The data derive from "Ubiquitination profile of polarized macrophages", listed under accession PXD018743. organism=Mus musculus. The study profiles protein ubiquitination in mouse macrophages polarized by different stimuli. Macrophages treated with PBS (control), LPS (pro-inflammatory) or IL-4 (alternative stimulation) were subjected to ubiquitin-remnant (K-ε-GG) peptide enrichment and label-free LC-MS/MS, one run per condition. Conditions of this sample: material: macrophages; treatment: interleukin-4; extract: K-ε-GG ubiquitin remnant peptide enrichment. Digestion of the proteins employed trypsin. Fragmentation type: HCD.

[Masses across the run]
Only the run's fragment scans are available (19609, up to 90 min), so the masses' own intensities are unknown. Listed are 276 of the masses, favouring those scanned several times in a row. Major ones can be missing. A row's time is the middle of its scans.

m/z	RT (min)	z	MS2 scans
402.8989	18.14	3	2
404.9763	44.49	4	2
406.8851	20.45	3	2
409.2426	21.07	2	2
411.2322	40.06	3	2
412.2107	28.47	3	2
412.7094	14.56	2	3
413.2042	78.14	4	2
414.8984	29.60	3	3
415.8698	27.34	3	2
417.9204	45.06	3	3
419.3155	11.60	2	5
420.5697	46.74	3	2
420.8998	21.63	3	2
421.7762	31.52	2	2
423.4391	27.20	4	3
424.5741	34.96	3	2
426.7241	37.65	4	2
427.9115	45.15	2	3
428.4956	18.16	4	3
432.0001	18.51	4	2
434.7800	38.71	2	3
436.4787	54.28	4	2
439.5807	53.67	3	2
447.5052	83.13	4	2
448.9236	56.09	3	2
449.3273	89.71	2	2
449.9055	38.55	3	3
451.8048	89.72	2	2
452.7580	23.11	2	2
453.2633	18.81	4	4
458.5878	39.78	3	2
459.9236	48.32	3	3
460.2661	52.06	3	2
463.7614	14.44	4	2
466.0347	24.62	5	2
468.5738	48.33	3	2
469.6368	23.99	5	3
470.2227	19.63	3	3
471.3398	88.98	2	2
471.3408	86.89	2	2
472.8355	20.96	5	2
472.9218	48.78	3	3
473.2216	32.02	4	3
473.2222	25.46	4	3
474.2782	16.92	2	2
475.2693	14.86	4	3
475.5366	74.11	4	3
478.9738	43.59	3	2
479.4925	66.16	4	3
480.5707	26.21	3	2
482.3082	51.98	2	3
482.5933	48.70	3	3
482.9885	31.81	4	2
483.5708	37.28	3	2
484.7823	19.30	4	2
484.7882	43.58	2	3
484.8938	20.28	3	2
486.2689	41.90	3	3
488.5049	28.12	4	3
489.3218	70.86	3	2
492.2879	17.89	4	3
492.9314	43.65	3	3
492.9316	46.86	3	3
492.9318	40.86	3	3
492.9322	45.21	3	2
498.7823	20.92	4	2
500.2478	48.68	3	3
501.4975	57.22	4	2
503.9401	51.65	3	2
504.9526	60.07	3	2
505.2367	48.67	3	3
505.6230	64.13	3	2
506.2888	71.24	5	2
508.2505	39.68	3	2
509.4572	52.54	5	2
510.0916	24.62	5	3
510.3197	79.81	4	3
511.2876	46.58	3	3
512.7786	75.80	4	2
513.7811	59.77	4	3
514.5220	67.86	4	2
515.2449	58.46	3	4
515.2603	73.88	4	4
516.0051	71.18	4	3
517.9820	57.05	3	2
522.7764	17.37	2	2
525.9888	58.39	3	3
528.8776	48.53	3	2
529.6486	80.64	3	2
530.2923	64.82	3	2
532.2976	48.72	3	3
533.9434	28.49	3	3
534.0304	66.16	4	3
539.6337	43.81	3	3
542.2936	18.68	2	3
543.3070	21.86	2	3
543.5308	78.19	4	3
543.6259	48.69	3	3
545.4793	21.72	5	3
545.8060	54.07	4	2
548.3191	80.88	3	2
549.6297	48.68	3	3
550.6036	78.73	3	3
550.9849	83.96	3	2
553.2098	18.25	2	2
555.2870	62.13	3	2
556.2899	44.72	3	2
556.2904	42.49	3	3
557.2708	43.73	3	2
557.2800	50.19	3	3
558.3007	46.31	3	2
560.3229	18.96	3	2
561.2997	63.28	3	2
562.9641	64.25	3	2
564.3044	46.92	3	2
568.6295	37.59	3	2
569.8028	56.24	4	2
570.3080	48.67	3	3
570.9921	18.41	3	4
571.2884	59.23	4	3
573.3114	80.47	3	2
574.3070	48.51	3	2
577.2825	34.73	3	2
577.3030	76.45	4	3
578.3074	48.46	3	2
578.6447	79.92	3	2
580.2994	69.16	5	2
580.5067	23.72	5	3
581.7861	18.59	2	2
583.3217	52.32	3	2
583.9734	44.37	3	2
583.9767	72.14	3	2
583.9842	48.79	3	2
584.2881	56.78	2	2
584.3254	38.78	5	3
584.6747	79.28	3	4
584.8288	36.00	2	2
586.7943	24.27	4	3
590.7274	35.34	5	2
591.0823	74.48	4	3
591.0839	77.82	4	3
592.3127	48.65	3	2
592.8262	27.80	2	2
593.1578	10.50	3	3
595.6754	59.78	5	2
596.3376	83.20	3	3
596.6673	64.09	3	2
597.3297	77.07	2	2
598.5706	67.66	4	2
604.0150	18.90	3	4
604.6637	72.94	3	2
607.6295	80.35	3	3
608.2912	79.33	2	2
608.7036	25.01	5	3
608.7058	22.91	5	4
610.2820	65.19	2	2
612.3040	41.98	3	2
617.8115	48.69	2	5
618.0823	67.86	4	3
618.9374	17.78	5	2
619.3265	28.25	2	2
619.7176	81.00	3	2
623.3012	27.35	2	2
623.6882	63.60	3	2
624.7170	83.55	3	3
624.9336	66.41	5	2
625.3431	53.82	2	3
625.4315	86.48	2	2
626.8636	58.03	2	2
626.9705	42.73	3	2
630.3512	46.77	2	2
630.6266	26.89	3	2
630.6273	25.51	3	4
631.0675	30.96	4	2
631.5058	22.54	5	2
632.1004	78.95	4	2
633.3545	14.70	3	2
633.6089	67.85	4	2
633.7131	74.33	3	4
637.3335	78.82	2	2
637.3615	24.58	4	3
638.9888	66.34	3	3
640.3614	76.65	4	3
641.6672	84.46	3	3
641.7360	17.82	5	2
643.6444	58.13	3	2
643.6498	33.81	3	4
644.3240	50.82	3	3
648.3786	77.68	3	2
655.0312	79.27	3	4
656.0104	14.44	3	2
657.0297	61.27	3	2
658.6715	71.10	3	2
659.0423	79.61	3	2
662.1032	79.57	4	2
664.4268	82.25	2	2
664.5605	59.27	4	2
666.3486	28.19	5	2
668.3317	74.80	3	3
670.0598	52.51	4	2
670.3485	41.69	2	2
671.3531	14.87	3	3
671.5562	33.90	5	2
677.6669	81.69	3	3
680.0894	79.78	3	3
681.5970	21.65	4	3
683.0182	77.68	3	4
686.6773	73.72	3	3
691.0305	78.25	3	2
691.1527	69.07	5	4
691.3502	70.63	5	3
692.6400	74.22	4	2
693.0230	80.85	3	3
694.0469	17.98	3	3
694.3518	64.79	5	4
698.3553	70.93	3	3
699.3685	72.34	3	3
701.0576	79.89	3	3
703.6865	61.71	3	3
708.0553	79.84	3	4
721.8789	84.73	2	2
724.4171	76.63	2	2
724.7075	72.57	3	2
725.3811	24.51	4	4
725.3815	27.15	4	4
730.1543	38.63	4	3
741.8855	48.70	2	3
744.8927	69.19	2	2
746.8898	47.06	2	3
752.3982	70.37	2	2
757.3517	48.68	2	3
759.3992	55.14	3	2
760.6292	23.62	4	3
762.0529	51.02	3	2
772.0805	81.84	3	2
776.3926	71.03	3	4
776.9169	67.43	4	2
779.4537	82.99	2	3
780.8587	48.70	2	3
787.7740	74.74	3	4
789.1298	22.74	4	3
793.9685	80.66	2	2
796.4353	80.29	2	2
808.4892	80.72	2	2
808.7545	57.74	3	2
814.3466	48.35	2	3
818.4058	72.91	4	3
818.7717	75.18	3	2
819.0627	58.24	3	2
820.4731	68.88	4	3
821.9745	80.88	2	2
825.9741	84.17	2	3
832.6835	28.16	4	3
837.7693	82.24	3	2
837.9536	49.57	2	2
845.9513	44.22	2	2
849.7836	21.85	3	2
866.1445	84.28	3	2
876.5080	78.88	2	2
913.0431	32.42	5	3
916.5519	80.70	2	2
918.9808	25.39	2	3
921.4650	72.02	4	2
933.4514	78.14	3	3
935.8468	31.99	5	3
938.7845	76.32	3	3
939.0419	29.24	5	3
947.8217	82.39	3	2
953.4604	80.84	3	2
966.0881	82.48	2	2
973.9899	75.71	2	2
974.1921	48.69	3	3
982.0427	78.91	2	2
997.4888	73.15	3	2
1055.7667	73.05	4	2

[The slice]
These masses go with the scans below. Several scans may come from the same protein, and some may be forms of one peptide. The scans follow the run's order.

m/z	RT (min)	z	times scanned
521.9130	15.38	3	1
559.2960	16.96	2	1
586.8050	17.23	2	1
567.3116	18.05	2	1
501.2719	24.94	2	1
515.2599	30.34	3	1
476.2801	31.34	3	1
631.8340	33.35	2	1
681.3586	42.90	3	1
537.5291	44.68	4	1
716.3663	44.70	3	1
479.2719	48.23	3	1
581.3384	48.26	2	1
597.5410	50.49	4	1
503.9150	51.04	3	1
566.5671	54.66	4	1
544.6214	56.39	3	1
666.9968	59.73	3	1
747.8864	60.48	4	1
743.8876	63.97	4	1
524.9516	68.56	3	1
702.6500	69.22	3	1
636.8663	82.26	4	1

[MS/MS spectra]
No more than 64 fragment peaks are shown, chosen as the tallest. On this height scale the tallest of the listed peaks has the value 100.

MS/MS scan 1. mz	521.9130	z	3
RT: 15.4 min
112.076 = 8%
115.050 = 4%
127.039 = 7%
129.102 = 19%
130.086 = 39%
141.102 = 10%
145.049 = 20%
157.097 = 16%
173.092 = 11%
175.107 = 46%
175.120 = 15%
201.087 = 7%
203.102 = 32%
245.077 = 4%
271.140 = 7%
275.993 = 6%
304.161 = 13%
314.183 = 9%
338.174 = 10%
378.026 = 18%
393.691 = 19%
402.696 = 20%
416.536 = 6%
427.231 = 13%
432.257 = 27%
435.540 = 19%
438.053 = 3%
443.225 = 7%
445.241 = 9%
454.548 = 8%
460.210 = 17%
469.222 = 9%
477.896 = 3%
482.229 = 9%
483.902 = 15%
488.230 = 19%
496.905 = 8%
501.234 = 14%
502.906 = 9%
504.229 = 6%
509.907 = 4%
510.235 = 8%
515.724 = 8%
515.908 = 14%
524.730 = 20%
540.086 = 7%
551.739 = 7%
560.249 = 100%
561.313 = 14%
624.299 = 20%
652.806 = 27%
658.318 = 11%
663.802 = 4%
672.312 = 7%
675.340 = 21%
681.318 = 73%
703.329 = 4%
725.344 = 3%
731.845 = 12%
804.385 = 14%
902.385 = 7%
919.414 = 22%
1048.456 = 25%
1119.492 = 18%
Assigned peaks: 175.120: y1 | 304.161: y2 | 432.257: y3 | 675.340: y5 | 338.174: y5(2+) | 804.385: y6 | 402.696: y6(2+) | 919.414: y7 | 460.210: y7(2+) | 1048.456: y8 | 524.730: y8(2+) | 1119.492: y9 | 560.249: y9(2+) | 681.318: y10(2+) | 454.548: y10(3+) | 731.845: y11(2+) | 488.230: y11(3+) | 203.102: b2 | 445.241: b3 | 658.318: y5-NH3 | 393.691: y6-H2O(2+) | 902.385: y7-NH3 | 515.724: y8-H2O(2+) | 551.739: y9-NH3(2+) | 672.312: y10-H2O(2+) | 427.231: b3-H2O | 175.107: a2 | 515.908: prec-H2O(3+) | 173.092: AE-CO internal | 201.087: AE internal | 245.077: ED internal | 314.183: K(gg)A internal | 443.225: K(gg)AE internal | 501.234: ENEK internal
Match: TTK(gg)AEDENEKER
Conf.: 0.99
Protein: Proteasome adapter and scaffold protein ECM29 (Ecpas, Q6PDI5)

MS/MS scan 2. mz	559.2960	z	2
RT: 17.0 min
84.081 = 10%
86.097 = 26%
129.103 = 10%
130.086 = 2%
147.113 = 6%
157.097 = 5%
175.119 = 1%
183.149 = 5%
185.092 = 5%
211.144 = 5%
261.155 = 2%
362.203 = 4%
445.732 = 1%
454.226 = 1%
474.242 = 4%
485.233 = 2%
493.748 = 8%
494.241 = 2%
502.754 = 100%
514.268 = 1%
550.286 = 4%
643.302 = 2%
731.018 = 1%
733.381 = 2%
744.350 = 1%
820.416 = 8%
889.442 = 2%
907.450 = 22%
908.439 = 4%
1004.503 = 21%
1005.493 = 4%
Assigned peaks: 147.113: y1 | 261.155: y2 | 362.203: y3 | 733.381: y5 | 820.416: y6 | 907.450: y7 | 454.226: y7(2+) | 1004.503: y8 | 502.754: y8(2+) | 211.144: b2 | 129.103: y1-H2O | 130.086: y1-NH3 | 889.442: y7-H2O | 493.748: y8-H2O(2+) | 494.241: y8-NH3(2+) | 183.149: a2 | 550.286: prec-H2O(2+) | 157.097: PS-CO internal | 185.092: PS internal | 643.302: PSSK(gg)E internal | 744.350: PSSK(gg)ET internal | 84.081: imm(K-NH3) | 86.097: imm(L/I)
Match: IPSSK(gg)ETNK
Conf.: 0.99
Protein: Proteasome adapter and scaffold protein ECM29 (Ecpas, Q6PDI5)

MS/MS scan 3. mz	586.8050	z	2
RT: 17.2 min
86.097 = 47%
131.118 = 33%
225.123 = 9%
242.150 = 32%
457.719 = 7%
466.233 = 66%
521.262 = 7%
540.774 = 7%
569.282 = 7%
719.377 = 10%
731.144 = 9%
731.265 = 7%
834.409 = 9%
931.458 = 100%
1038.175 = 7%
Assigned peaks: 719.377: y5 | 834.409: y6 | 931.458: y7 | 466.233: y7(2+) | 242.150: b2 | 457.719: y7-NH3(2+) | 521.262: y8-H2O(2+) | 225.123: b2-NH3 | 86.097: imm(L/I)
Match: LQPDQSK(gg)SR
Conf.: 0.90
Protein: Ras GTPase-activating protein 4 (Rasa4, Q6PFQ7)

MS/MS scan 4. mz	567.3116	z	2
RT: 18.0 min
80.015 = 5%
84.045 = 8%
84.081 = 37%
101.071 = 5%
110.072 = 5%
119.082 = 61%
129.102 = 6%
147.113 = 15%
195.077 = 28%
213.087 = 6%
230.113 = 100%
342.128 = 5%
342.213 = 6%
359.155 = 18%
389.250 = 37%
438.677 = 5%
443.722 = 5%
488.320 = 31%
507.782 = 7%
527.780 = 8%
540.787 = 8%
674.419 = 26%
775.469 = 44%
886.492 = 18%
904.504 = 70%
Assigned peaks: 147.113: y1 | 389.250: y2 | 488.320: y3 | 674.419: y5 | 775.469: y6 | 904.504: y7 | 230.113: b2 | 359.155: b3 | 129.102: y1-H2O | 886.492: y7-H2O | 507.782: y8-H2O(2+) | 213.087: b2-NH3 | 342.128: b3-NH3 | 342.213: VK(gg) internal | 84.045: imm(E-H2O) | 84.081: imm(K-NH3) | 101.071: imm(Q)
Match: TQETSVVK(gg)K
Conf.: 0.99
Protein: Ras GTPase-activating protein 4 (Rasa4, Q6PFQ7)

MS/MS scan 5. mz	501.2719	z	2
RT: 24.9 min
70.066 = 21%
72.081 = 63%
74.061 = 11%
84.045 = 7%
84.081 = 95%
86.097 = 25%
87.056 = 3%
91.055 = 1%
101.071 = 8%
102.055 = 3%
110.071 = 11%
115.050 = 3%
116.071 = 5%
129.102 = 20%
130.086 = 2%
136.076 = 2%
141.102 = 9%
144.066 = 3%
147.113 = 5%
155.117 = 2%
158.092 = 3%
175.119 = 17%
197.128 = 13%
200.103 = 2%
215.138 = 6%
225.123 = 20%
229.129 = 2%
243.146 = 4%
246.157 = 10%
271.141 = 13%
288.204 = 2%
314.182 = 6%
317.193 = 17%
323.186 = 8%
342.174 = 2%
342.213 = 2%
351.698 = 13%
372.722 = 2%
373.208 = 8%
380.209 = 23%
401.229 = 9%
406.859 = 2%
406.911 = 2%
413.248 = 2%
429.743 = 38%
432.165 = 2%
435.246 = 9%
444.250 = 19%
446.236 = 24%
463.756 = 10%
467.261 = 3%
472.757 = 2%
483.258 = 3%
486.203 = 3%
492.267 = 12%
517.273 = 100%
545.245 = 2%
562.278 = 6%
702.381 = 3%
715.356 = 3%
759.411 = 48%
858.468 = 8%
Assigned peaks: 175.119: y1 | 246.157: y2 | 317.193: y3 | 446.236: y4 | 517.273: y5 | 759.411: y6 | 380.209: y6(2+) | 429.743: y7(2+) | 144.066: b1 | 158.092: y1-NH3 | 229.129: y2-NH3 | 225.123: b2-H2O | 467.261: b3-H2O | 116.071: a1 | 215.138: a2 | 492.267: prec-H2O(2+) | 314.182: K(gg)A internal | 342.213: VK(gg) internal | 413.248: VK(gg)A internal | 72.081: imm(V) | 74.061: imm(T) | 84.045: imm(E-H2O) | 102.055: imm(E)
Match: (ac)-TVK(gg)AEAAR
Conf.: 0.99
Protein: Serine/threonine-protein kinase Sgk1 (Sgk1, Q9WVC6)

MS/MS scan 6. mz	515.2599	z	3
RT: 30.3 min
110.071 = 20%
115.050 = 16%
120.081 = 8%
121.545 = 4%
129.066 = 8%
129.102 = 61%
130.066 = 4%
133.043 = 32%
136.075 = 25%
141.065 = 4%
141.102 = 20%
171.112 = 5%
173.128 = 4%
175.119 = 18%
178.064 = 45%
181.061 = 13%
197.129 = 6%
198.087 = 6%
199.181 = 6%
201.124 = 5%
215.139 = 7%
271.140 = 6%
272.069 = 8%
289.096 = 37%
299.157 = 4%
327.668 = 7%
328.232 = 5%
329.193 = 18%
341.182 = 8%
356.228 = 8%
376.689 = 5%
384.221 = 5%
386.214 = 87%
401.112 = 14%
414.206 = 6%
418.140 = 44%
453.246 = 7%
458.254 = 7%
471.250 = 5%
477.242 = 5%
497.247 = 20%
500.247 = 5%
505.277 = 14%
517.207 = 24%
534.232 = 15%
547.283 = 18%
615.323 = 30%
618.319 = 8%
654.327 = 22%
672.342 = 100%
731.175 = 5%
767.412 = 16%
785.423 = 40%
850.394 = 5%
Assigned peaks: 175.119: y1 | 329.193: y3 | 386.214: y4 | 615.323: y6 | 672.342: y7 | 785.423: y8 | 289.096: b2 | 418.140: b3 | 517.207: b4 | 497.247: y5-NH3 | 299.157: y6-H2O(2+) | 654.327: y7-H2O | 327.668: y7-H2O(2+) | 767.412: y8-H2O | 505.277: y9-H2O(2+) | 272.069: b2-NH3 | 401.112: b3-NH3 | 133.043: a1 | 171.112: LG internal | 328.232: K(gg)L-CO internal | 356.228: K(gg)L internal
Match: C(cam)QEVK(gg)LGTQGPGR
Conf.: 0.99
Protein: Ras GTPase-activating protein 4 (Rasa4, Q6PFQ7)

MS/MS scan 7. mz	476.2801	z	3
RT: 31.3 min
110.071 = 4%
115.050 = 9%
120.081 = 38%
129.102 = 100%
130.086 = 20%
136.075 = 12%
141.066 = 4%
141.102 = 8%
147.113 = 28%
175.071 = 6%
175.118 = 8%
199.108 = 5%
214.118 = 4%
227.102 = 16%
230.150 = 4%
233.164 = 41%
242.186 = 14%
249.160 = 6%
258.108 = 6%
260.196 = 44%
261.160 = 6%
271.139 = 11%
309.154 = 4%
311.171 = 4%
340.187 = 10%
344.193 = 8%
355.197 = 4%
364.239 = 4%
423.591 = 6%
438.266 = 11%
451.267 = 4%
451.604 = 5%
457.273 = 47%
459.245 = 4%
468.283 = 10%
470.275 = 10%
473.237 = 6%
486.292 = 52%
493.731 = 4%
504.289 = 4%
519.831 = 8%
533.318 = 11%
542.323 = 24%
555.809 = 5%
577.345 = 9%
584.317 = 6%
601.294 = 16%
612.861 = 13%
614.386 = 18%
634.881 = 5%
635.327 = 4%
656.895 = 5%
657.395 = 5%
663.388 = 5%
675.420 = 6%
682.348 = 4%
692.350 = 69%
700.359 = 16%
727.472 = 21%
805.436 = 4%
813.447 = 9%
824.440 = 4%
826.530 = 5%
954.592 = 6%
Assigned peaks: 147.113: y1 | 260.196: y2 | 486.292: y4 | 614.386: y5 | 727.472: y6 | 364.239: y6(2+) | 954.592: y9 | 542.323: y10(2+) | 663.388: y11(2+) | 344.193: b2 | 473.237: b3 | 601.294: b5 | 700.359: b6 | 813.447: b7 | 584.317: b10(2+) | 129.102: y1-H2O | 130.086: y1-NH3 | 242.186: y2-H2O | 468.283: y4-H2O | 533.318: y10-H2O(2+) | 682.348: b6-H2O | 470.275: prec-H2O(3+) | 258.108: EGA internal | 340.187: PEL internal | 355.197: KPE internal
Match: TK(gg)EGAVLKPELK
Conf.: 0.99
Protein: Proteasome adapter and scaffold protein ECM29 (Ecpas, Q6PDI5)

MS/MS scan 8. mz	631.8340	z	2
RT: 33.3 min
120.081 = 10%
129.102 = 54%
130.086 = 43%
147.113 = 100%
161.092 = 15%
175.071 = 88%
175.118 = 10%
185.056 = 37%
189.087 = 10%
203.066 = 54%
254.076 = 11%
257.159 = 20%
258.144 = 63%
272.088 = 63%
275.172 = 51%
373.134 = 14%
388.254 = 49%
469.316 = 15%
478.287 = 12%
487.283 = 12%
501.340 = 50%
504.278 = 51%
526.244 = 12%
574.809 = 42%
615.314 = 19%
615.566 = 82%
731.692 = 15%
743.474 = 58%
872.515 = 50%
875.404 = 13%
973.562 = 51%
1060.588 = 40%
Assigned peaks: 147.113: y1 | 275.172: y2 | 388.254: y3 | 501.340: y4 | 743.474: y5 | 872.515: y6 | 973.562: y7 | 487.283: y7(2+) | 1060.588: y8 | 203.066: b2 | 875.404: b7 | 129.102: y1-H2O | 130.086: y1-NH3 | 257.159: y2-H2O | 258.144: y2-NH3 | 478.287: y7-H2O(2+) | 185.056: b2-H2O | 272.088: b3-H2O | 373.134: b4-H2O | 175.071: a2 | 161.092: ST-CO internal | 189.087: ST internal
Match: DSSTEK(gg)LLQK
Conf.: 0.99
Protein: Proteasome adapter and scaffold protein ECM29 (Ecpas, Q6PDI5)

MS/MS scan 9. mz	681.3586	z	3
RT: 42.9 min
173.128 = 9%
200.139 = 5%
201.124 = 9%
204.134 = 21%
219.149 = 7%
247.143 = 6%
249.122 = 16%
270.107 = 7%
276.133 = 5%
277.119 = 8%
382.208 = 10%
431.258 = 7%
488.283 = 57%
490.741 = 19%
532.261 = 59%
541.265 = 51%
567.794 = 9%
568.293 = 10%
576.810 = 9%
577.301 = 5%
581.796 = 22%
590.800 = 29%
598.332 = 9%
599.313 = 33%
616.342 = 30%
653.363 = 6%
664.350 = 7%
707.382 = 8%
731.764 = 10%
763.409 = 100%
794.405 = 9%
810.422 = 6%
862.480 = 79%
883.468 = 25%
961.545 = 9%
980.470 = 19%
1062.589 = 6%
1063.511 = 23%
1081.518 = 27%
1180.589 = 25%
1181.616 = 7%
Assigned peaks: 204.134: y2 | 431.258: y5 | 488.283: y6 | 616.342: y7 | 763.409: y8 | 382.208: y8(2+) | 862.480: y9 | 961.545: y10 | 1062.589: y11 | 707.382: b5 | 794.405: b6 | 980.470: b8 | 490.741: b8(2+) | 1081.518: b9 | 541.265: b9(2+) | 1180.589: b10 | 590.800: b10(2+) | 599.313: y7-NH3 | 1063.511: b9-H2O | 532.261: b9-H2O(2+) | 581.796: b10-H2O(2+) | 173.128: TV-CO internal | 201.124: TV internal | 219.149: VF-CO internal | 247.143: VF internal | 276.133: FQ internal
Match: VK(gg)HEVSGETVVFQGGGLGK
Conf.: 0.99
Protein: Proteasome adapter and scaffold protein ECM29 (Ecpas, Q6PDI5)

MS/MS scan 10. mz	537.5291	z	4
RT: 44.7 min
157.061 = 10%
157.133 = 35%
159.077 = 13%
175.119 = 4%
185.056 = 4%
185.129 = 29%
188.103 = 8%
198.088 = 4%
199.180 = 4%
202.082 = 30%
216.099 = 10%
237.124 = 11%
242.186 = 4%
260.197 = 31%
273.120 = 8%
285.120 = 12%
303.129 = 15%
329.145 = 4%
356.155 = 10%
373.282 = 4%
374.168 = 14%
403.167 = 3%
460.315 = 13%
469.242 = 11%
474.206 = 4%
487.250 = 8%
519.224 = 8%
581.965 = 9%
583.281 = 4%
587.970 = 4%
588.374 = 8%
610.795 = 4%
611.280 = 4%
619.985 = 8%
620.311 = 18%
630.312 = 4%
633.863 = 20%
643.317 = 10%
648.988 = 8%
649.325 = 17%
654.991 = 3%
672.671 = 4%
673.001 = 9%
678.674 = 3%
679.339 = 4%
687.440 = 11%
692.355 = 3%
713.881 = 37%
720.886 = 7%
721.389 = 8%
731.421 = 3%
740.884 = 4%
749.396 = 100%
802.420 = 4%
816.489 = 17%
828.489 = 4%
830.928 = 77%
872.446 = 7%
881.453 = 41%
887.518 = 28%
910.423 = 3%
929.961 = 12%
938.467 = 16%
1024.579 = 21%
Assigned peaks: 260.197: y2 | 373.282: y3 | 460.315: y4 | 588.374: y5 | 687.440: y6 | 816.489: y7 | 887.518: y8 | 1024.579: y9 | 633.863: y10(2+) | 713.881: y11(2+) | 749.396: y12(2+) | 830.928: y13(2+) | 881.453: y14(2+) | 587.970: y14(3+) | 938.467: y15(2+) | 654.991: y16(3+) | 678.674: y17(3+) | 185.129: b2 | 487.250: b5 | 242.186: y2-H2O | 740.884: y12-NH3(2+) | 872.446: y14-H2O(2+) | 929.961: y15-NH3(2+) | 469.242: b5-H2O | 157.133: a2 | 159.077: AS internal | 188.103: NT-CO internal | 198.088: NT-H2O internal | 202.082: SN internal | 216.099: NT internal | 273.120: ASN internal | 285.120: SNT-H2O internal | 303.129: SNT internal | 374.168: ASNT internal
Match: IASNTYAC(cam)K(gg)HAEVQSILK
Conf.: 0.99
Protein: Serine/threonine-protein kinase Sgk1 (Sgk1, Q9WVC6)

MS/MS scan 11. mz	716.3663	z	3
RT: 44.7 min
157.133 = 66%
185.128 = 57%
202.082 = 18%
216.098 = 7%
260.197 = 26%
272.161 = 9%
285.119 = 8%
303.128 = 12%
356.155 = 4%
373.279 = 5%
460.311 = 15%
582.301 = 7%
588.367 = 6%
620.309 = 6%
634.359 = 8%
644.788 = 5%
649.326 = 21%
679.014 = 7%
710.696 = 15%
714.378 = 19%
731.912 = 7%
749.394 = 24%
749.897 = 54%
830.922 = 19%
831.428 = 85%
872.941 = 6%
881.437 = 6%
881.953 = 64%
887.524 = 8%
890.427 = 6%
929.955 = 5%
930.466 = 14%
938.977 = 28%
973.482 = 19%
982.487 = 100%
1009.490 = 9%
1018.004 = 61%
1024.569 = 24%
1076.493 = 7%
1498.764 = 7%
Same neutral mass as scan 10, at another charge and at about the same time. Shared peaks include scan 10's y3, y4, y5, y8, y9, y12(2+), y13(2+) and y14(2+).
Assigned peaks: 260.197: y2 | 373.279: y3 | 460.311: y4 | 588.367: y5 | 887.524: y8 | 1024.569: y9 | 749.394: y12(2+) | 830.922: y13(2+) | 881.437: y14(2+) | 185.128: b2 | 272.161: b3 | 872.941: y14-NH3(2+) | 929.955: y15-NH3(2+) | 973.482: y16-NH3(2+) | 157.133: a2 | 710.696: prec-NH3(3+) | 285.119: SNT-H2O internal | 303.128: SNT internal
Match: IASNTYAC(cam)K(gg)HAEVQSILK
Conf.: 0.99
Protein: Serine/threonine-protein kinase Sgk1 (Sgk1, Q9WVC6)

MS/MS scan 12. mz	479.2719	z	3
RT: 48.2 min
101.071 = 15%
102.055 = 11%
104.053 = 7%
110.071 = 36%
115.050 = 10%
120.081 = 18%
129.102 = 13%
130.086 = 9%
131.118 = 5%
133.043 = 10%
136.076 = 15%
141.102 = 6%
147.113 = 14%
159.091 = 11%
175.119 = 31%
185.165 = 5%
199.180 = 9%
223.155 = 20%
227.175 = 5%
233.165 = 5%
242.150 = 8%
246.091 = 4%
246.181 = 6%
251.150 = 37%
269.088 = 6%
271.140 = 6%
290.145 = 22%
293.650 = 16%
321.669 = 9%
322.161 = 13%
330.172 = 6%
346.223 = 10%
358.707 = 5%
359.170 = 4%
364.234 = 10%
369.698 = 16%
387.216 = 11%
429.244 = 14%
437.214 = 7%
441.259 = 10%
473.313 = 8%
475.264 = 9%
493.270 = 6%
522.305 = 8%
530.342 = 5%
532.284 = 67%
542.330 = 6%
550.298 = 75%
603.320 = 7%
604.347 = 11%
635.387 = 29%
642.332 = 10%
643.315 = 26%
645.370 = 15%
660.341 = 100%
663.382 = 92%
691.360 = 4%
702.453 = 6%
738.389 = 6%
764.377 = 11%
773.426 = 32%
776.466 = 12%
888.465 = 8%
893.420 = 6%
Assigned peaks: 175.119: y1 | 290.145: y2 | 532.284: y3 | 660.341: y4 | 773.426: y5 | 387.216: y5(2+) | 251.150: b2 | 364.234: b3 | 550.298: b5 | 663.382: b6 | 776.466: b7 | 642.332: y4-H2O | 643.315: y4-NH3 | 321.669: y4-H2O(2+) | 322.161: y4-NH3(2+) | 346.223: b3-H2O | 475.264: b4-H2O | 645.370: b6-H2O | 223.155: a2 | 522.305: a5 | 635.387: a6 | 199.180: LL-CO internal | 227.175: LL internal | 242.150: LQ internal | 101.071: imm(Q) | 102.055: imm(E) | 110.071: imm(H)
Match: HLLEGLLQK(gg)DR
Conf.: 0.99
Protein: Serine/threonine-protein kinase Sgk1 (Sgk1, Q9WVC6)

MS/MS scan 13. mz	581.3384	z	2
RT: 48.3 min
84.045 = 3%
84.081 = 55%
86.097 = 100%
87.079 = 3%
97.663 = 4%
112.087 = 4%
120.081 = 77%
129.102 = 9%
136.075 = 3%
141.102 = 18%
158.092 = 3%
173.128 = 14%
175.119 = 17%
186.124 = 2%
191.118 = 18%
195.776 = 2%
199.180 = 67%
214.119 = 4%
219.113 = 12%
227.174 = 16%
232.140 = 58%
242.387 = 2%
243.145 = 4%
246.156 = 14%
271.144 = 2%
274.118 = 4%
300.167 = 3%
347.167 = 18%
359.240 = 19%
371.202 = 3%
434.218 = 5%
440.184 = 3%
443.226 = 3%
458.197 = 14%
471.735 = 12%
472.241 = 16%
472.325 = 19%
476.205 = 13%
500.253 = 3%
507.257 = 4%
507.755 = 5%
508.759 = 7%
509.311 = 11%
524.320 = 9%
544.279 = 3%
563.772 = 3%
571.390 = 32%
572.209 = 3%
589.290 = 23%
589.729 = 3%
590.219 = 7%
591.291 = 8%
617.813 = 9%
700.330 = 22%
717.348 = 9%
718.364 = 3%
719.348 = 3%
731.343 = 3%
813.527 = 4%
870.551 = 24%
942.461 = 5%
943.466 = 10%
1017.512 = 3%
Assigned peaks: 175.119: y1 | 246.156: y2 | 359.240: y3 | 472.325: y4 | 571.390: y5 | 813.527: y6 | 870.551: y7 | 509.311: y8(2+) | 591.291: b5 | 158.092: y1-NH3 | 274.118: b3-H2O | 86.097: imm(L/I) | 112.087: imm(R-NH3) | 120.081: imm(F)
Match: GSFGK(gg)VLLAR
Conf.: 0.99
Protein: Serine/threonine-protein kinase Sgk1 (Sgk1, Q9WVC6)

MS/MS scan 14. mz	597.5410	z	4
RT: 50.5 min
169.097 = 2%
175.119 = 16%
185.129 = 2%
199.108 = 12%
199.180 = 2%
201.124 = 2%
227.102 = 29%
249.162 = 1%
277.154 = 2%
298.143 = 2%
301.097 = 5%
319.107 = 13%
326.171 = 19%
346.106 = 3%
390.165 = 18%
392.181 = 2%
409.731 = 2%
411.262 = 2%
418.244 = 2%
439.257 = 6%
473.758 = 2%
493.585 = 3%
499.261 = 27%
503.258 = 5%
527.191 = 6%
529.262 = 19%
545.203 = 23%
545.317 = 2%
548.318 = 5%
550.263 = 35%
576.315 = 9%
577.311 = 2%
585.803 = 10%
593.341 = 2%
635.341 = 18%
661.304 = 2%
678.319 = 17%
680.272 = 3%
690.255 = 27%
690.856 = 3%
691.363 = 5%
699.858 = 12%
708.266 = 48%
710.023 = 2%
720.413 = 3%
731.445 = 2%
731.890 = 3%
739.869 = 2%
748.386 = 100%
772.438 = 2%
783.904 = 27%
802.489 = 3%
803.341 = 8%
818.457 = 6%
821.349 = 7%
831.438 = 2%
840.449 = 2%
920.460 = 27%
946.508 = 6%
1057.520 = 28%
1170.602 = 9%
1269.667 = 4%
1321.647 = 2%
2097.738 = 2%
Assigned peaks: 175.119: y1 | 550.263: y4 | 678.319: y5 | 920.460: y6 | 1057.520: y7 | 529.262: y7(2+) | 1170.602: y8 | 585.803: y8(2+) | 1269.667: y9 | 635.341: y9(2+) | 699.858: y10(2+) | 748.386: y11(2+) | 499.261: y11(3+) | 783.904: y12(2+) | 840.449: y13(2+) | 319.107: b3 | 545.203: b5 | 708.266: b6 | 821.349: b7 | 690.856: y10-H2O(2+) | 739.869: y11-NH3(2+) | 831.438: y13-H2O(2+) | 301.097: b3-H2O | 527.191: b5-H2O | 690.255: b6-H2O | 803.341: b7-H2O | 680.272: a6 | 169.097: AP internal | 185.129: LA internal | 199.108: TP internal | 227.102: PE internal | 277.154: YL internal | 298.143: APE internal | 326.171: PEV internal | 390.165: PEY internal | 439.257: PEVL internal | 576.315: PEVLH internal | 818.457: PEVLHK(gg) internal | 691.363: y10-H2O(2+) isotope
Match: C(cam)GTPEYLAPEVLHK(gg)QPYDR
Conf.: 0.99
Protein: Serine/threonine-protein kinase Sgk1 (Sgk1, Q9WVC6)

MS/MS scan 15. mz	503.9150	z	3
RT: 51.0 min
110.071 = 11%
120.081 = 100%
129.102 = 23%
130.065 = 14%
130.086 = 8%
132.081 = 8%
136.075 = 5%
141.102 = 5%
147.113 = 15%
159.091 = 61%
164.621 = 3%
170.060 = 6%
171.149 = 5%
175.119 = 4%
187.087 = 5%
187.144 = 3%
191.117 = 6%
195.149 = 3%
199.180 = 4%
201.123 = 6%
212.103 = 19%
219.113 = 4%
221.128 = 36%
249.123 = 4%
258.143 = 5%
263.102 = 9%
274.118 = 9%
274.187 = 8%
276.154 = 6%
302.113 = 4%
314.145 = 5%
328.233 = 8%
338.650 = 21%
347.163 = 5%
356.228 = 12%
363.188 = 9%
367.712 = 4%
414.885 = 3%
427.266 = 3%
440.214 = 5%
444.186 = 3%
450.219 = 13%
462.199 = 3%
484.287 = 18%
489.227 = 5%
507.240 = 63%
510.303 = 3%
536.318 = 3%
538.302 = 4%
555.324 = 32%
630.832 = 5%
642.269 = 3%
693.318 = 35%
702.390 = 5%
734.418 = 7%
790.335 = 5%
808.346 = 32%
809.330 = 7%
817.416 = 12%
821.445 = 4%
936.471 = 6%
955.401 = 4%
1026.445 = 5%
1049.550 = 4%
Assigned peaks: 147.113: y1 | 276.154: y2 | 363.188: y3 | 450.219: y4 | 507.240: y5 | 693.318: y6 | 347.163: y6(2+) | 808.346: y7 | 1026.445: y9 | 356.228: b2 | 484.287: b3 | 555.324: b4 | 702.390: b5 | 817.416: b6 | 129.102: y1-H2O | 130.086: y1-NH3 | 258.143: y2-H2O | 489.227: y5-H2O | 338.650: y6-NH3(2+) | 790.335: y7-H2O | 538.302: b4-NH3 | 328.233: a2 | 191.117: AF-CO internal | 219.113: AF internal | 263.102: FD internal | 274.118: DW-CO internal | 302.113: DW internal | 462.199: QAFD internal | 120.081: imm(F) | 159.091: imm(W)
Match: K(gg)LQAFDWGSSEK
Conf.: 0.99
Protein: Lysosomal acid lipase/cholesteryl ester hydrolase (Lipa, Q9Z0M5)

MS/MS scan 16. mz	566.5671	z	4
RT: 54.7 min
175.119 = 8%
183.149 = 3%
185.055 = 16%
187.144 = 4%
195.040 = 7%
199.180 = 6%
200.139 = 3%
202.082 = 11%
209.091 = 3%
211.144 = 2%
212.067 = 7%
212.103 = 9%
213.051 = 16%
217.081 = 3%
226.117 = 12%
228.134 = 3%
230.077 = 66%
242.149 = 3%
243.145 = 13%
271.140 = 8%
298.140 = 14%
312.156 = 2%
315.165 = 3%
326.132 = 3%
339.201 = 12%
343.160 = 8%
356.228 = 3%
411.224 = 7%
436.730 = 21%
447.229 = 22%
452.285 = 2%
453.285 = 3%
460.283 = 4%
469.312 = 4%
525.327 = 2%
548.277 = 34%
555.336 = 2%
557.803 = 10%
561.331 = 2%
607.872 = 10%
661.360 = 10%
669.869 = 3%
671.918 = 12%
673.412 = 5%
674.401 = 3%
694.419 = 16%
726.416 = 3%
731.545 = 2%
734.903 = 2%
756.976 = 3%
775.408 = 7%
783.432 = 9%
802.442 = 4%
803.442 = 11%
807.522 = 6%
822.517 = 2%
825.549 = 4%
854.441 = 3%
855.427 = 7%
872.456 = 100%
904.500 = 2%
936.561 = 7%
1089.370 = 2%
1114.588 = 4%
Assigned peaks: 175.119: y1 | 447.229: y4 | 548.277: y5 | 661.360: y6 | 775.408: y7 | 872.456: y8 | 436.730: y8(2+) | 1114.588: y9 | 557.803: y9(2+) | 734.903: y12(2+) | 783.432: y13(2+) | 904.500: y15(2+) | 230.077: b2 | 343.160: b3 | 854.441: y8-H2O | 855.427: y8-NH3 | 212.067: b2-H2O | 213.051: b2-NH3 | 326.132: b3-NH3 | 202.082: a2 | 315.165: a3 | 183.149: PL-CO internal | 200.139: NI-CO internal | 211.144: PL internal | 212.103: PN internal | 228.134: NI internal | 242.149: LQ internal | 243.145: NK internal | 339.201: PLQ internal | 356.228: LK(gg) internal | 452.285: PLQL internal | 469.312: ILNK internal | 694.419: PLQLK(gg) internal
Match: DNILNKPLQLK(gg)PNITNSAR
Conf.: 0.95
Protein: Serine/threonine-protein kinase Sgk1 (Sgk1, Q9WVC6)

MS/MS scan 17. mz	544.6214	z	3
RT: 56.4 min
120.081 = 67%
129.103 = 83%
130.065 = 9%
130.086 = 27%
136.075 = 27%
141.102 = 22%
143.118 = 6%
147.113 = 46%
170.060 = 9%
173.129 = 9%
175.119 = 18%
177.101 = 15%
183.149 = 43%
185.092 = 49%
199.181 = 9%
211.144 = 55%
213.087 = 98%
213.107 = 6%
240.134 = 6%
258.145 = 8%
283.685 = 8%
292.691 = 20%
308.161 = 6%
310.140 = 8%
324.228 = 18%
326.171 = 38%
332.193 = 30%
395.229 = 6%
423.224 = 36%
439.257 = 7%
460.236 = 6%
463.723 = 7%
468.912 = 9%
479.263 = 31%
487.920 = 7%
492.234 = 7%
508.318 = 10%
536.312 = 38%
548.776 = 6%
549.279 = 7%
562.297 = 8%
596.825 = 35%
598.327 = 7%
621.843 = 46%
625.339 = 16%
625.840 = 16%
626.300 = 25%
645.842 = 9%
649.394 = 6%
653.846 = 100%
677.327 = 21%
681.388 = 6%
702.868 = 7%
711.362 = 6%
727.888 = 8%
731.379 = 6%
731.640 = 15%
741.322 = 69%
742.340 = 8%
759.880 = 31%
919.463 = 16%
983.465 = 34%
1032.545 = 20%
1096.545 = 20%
Assigned peaks: 147.113: y1 | 332.193: y3 | 479.263: y4 | 240.134: y4(2+) | 626.300: y5 | 741.322: y6 | 983.465: y7 | 492.234: y7(2+) | 1096.545: y8 | 548.776: y8(2+) | 653.846: y10(2+) | 711.362: y11(2+) | 759.880: y12(2+) | 211.144: b2 | 326.171: b3 | 423.224: b4 | 536.312: b5 | 649.394: b6 | 129.103: y1-H2O | 130.086: y1-NH3 | 258.145: y2-NH3 | 562.297: y5-CH4SO | 677.327: y6-CH4SO | 919.463: y7-CH4SO | 460.236: y7-CH4SO(2+) | 1032.545: y8-CH4SO | 621.843: y10-CH4SO(2+) | 727.888: y12-CH4SO(2+) | 308.161: b3-H2O | 183.149: a2 | 395.229: a4 | 185.092: PD-CO internal | 213.087: PD internal | 310.140: PDP internal | 324.228: PLL internal | 439.257: DPLL internal | 120.081: imm(F) | 549.279: y8(2+) isotope
Match: LPDPLLK(gg)DM(ox)FGQK
Conf.: 0.99
Protein: Lysosomal acid lipase/cholesteryl ester hydrolase (Lipa, Q9Z0M5)

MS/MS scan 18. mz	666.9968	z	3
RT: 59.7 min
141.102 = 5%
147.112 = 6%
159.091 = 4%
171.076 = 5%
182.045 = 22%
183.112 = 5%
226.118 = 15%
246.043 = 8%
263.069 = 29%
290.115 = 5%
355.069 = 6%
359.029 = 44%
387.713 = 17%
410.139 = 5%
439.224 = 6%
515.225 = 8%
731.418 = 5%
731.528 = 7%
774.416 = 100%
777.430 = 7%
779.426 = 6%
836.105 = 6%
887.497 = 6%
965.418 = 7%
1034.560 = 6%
Assigned peaks: 147.112: y1 | 774.416: y7 | 387.713: y7(2+) | 887.497: y8 | 1034.560: y9 | 263.069: b2 | 410.139: b3 | 965.418: b7 | 226.118: PQ internal | 290.115: SAM internal | 515.225: PQSAM internal
Match: DM(ox)FGQK(gg)QFLPQSAMLK
Conf.: 0.90
Protein: Lysosomal acid lipase/cholesteryl ester hydrolase (Lipa, Q9Z0M5)

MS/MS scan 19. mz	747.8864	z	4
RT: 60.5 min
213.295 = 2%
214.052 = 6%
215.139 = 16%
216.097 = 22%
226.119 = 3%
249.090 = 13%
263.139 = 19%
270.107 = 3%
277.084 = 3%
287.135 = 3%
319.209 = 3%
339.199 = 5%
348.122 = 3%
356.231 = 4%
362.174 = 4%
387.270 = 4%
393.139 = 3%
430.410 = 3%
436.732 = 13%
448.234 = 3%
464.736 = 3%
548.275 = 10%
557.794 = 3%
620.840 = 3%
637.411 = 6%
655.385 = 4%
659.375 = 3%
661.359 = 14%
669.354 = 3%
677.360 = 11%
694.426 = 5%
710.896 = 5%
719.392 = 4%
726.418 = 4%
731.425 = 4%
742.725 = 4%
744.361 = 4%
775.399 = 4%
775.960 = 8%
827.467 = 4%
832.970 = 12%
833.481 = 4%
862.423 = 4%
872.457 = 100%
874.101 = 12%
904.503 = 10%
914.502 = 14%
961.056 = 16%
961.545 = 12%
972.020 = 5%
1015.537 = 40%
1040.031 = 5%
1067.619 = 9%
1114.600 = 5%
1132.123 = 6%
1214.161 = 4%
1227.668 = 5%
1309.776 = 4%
Compared with scan 16, this peptide measures about 725.28 Da heavier. The peaks in common include that scan's y5, y6, y7, y8, y8(2+), y9, y9(2+) and y15(2+).
Assigned peaks: 548.275: y5 | 661.359: y6 | 775.399: y7 | 872.457: y8 | 436.732: y8(2+) | 1114.600: y9 | 557.794: y9(2+) | 1227.668: y10 | 904.503: y15(2+) | 961.056: y16(2+) | 1132.123: y19(2+) | 216.097: b2 | 287.135: b3 | 669.354: y11-H2O(2+) | 270.107: b3-NH3 | 215.139: IT internal | 249.090: EM(ox)-CO internal | 277.084: EM(ox) internal | 339.199: PLQ internal | 348.122: AEM(ox) internal | 393.139: YDN internal | 694.426: PLQLK(gg) internal
Match: NTAEM(ox)YDNILNKPLQLK(gg)PNITNSAR
Conf.: 0.85
Other contenders: other, probability 0.15
Protein: Serine/threonine-protein kinase Sgk1 (Sgk1, Q9WVC6)

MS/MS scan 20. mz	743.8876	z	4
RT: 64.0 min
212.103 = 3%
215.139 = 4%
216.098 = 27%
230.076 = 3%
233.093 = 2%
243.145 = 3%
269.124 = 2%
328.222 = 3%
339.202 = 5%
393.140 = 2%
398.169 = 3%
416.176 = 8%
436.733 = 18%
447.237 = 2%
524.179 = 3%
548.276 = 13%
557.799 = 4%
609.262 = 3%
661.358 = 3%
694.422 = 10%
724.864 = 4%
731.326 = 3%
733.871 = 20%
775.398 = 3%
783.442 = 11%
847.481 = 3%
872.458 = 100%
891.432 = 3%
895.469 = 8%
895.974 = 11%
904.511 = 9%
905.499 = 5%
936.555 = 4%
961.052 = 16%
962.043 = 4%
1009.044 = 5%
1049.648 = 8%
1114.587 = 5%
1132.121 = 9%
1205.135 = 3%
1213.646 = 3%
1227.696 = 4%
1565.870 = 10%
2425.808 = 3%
Relative to scan 19, this peptide measures about 16.00 Da lighter. The peaks in common include scan 19's y7, y8, y8(2+), y9, y9(2+), y15(2+), y16(2+) and y19(2+).
Assigned peaks: 447.237: y4 | 548.276: y5 | 661.358: y6 | 775.398: y7 | 872.458: y8 | 436.733: y8(2+) | 1114.587: y9 | 557.799: y9(2+) | 1227.696: y10 | 1565.870: y13 | 783.442: y13(2+) | 847.481: y14(2+) | 904.511: y15(2+) | 961.052: y16(2+) | 1132.121: y19(2+) | 1213.646: y20(2+) | 216.098: b2 | 416.176: b4 | 1205.135: y20-NH3(2+) | 269.124: b3-H2O | 398.169: b4-H2O | 212.103: PN internal | 215.139: IT internal | 230.076: DN internal | 243.145: NK internal | 339.202: PLQ internal | 393.140: YDN internal | 524.179: MYDN internal | 694.422: PLQLK(gg) internal
Match: NTAEMYDNILNKPLQLK(gg)PNITNSAR
Conf.: 0.99
Protein: Serine/threonine-protein kinase Sgk1 (Sgk1, Q9WVC6)

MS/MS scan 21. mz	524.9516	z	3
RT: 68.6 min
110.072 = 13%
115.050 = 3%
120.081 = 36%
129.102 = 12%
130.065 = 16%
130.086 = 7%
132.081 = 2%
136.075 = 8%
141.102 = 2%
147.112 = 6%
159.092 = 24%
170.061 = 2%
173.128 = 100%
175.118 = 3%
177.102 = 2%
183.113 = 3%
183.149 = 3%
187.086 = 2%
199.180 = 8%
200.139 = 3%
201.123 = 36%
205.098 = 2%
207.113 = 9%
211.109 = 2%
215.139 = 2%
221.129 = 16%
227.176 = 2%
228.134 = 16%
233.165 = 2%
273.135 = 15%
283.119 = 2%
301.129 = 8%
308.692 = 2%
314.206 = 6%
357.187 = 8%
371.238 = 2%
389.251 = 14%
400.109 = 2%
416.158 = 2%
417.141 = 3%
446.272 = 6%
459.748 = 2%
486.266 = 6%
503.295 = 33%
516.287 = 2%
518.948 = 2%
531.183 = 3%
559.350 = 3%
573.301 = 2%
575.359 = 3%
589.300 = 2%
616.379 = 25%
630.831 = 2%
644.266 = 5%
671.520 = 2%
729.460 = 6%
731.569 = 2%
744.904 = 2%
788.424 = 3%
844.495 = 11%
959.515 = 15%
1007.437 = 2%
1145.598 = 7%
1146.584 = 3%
Assigned peaks: 147.112: y1 | 389.251: y2 | 503.295: y3 | 616.379: y4 | 308.692: y4(2+) | 729.460: y5 | 844.495: y6 | 959.515: y7 | 1145.598: y8 | 573.301: y8(2+) | 201.123: b2 | 314.206: b3 | 129.102: y1-H2O | 130.086: y1-NH3 | 371.238: y2-H2O | 486.266: y3-NH3 | 183.113: b2-H2O | 173.128: a2 | 518.948: prec-H2O(3+) | 199.180: LI-CO internal | 200.139: IN-CO internal | 227.176: LI internal | 228.134: IN internal | 273.135: NW-CO internal | 301.129: NW internal | 357.187: NK(gg) internal | 416.158: NWD internal | 417.141: WDD internal | 531.183: NWDD internal | 159.092: imm(W)
Match: SLINWDDLINK(gg)K
Conf.: 0.99
Protein: Serine/threonine-protein kinase Sgk1 (Sgk1, Q9WVC6)

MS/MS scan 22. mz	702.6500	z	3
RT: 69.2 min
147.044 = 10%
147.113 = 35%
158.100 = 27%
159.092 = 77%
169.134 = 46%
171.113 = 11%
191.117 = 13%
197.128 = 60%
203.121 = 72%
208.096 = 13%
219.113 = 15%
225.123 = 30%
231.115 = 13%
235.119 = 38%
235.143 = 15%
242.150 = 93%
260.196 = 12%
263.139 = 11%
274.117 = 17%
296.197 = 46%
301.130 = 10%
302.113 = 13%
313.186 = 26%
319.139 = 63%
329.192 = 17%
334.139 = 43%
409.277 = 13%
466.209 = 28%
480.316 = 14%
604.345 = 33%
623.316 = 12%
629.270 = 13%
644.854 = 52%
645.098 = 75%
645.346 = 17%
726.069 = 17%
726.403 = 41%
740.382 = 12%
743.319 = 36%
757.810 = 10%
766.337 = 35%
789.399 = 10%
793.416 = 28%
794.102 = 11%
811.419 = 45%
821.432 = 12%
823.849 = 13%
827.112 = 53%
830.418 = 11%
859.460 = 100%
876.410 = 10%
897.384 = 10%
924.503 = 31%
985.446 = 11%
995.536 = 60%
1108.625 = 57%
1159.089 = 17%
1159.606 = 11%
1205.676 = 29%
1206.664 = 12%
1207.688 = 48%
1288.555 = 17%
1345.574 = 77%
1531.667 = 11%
Assigned peaks: 319.139: y2 | 466.209: y3 | 629.270: y4 | 743.319: y5 | 985.446: y6 | 1288.555: y9 | 1345.574: y10 | 1531.667: y11 | 766.337: y11(2+) | 823.849: y12(2+) | 897.384: y13(2+) | 242.150: b2 | 313.186: b3 | 301.130: y2-H2O | 757.810: y11-NH3(2+) | 225.123: b2-NH3 | 334.139: AFD internal | 159.092: imm(W)
Match: LQAFDWGSSEK(gg)NYFHY
Conf.: 0.99
Protein: Lysosomal acid lipase/cholesteryl ester hydrolase (Lipa, Q9Z0M5)

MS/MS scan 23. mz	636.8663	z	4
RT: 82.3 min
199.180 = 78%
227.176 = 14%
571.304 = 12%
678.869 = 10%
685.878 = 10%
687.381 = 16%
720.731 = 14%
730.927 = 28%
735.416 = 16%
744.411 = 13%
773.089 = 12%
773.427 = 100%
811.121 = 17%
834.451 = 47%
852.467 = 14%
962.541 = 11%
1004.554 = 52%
Assigned peaks: none made
Match: unknown

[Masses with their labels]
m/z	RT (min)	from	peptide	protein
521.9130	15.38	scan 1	TTK(gg)AEDENEKER	Ecpas
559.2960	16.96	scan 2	IPSSK(gg)ETNK	Ecpas
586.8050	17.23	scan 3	LQPDQSK(gg)SR	Rasa4
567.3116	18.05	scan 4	TQETSVVK(gg)K	Rasa4
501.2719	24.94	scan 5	(ac)-TVK(gg)AEAAR	Sgk1
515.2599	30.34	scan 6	C(cam)QEVK(gg)LGTQGPGR	Rasa4
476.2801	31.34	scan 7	TK(gg)EGAVLKPELK	Ecpas
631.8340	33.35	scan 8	DSSTEK(gg)LLQK	Ecpas
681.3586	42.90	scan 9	VK(gg)HEVSGETVVFQGGGLGK	Ecpas
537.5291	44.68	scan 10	IASNTYAC(cam)K(gg)HAEVQSILK	Sgk1
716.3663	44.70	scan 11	IASNTYAC(cam)K(gg)HAEVQSILK	Sgk1
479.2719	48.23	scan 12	HLLEGLLQK(gg)DR	Sgk1
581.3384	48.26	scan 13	GSFGK(gg)VLLAR	Sgk1
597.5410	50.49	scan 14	C(cam)GTPEYLAPEVLHK(gg)QPYDR	Sgk1
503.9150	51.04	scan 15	K(gg)LQAFDWGSSEK	Lipa
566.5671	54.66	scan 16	DNILNKPLQLK(gg)PNITNSAR	Sgk1
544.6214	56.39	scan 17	LPDPLLK(gg)DM(ox)FGQK	Lipa
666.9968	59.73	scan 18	DM(ox)FGQK(gg)QFLPQSAMLK	Lipa
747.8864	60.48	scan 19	NTAEM(ox)YDNILNKPLQLK(gg)PNITNSAR	Sgk1
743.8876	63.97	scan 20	NTAEMYDNILNKPLQLK(gg)PNITNSAR	Sgk1
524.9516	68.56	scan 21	SLINWDDLINK(gg)K	Sgk1
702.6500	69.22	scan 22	LQAFDWGSSEK(gg)NYFHY	Lipa
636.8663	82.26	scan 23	unlabelled	-

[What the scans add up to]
- Scans 1, 2, 7, 8 and 9: 5 peptides of Proteasome adapter and scaffold protein ECM29 (Ecpas, Q6PDI5). These scans cover residues 309-320, 843-851, 1033-1051, 1428-1437 and 1669-1680 of its 1840 residues.
- Scans 3, 4 and 6: 3 peptides of Ras GTPase-activating protein 4 (Rasa4, Q6PFQ7). These scans cover residues 166-174, 234-242 and 276-288 of its 802 residues.
- Scans 5, 10, 11, 12, 13, 14, 16, 19, 20 and 21: 8 peptides of Serine/threonine-protein kinase Sgk1 (Sgk1, Q9WVC6). These scans cover residues 2-9, 42-59, 107-116, 258-276, 301-336 and 356-367 of its 431 residues.
- Scans 15, 17, 18 and 22: 4 peptides of Lysosomal acid lipase/cholesteryl ester hydrolase (Lipa, Q9Z0M5). These scans cover residues 217-239 and 302-318 of its 397 residues.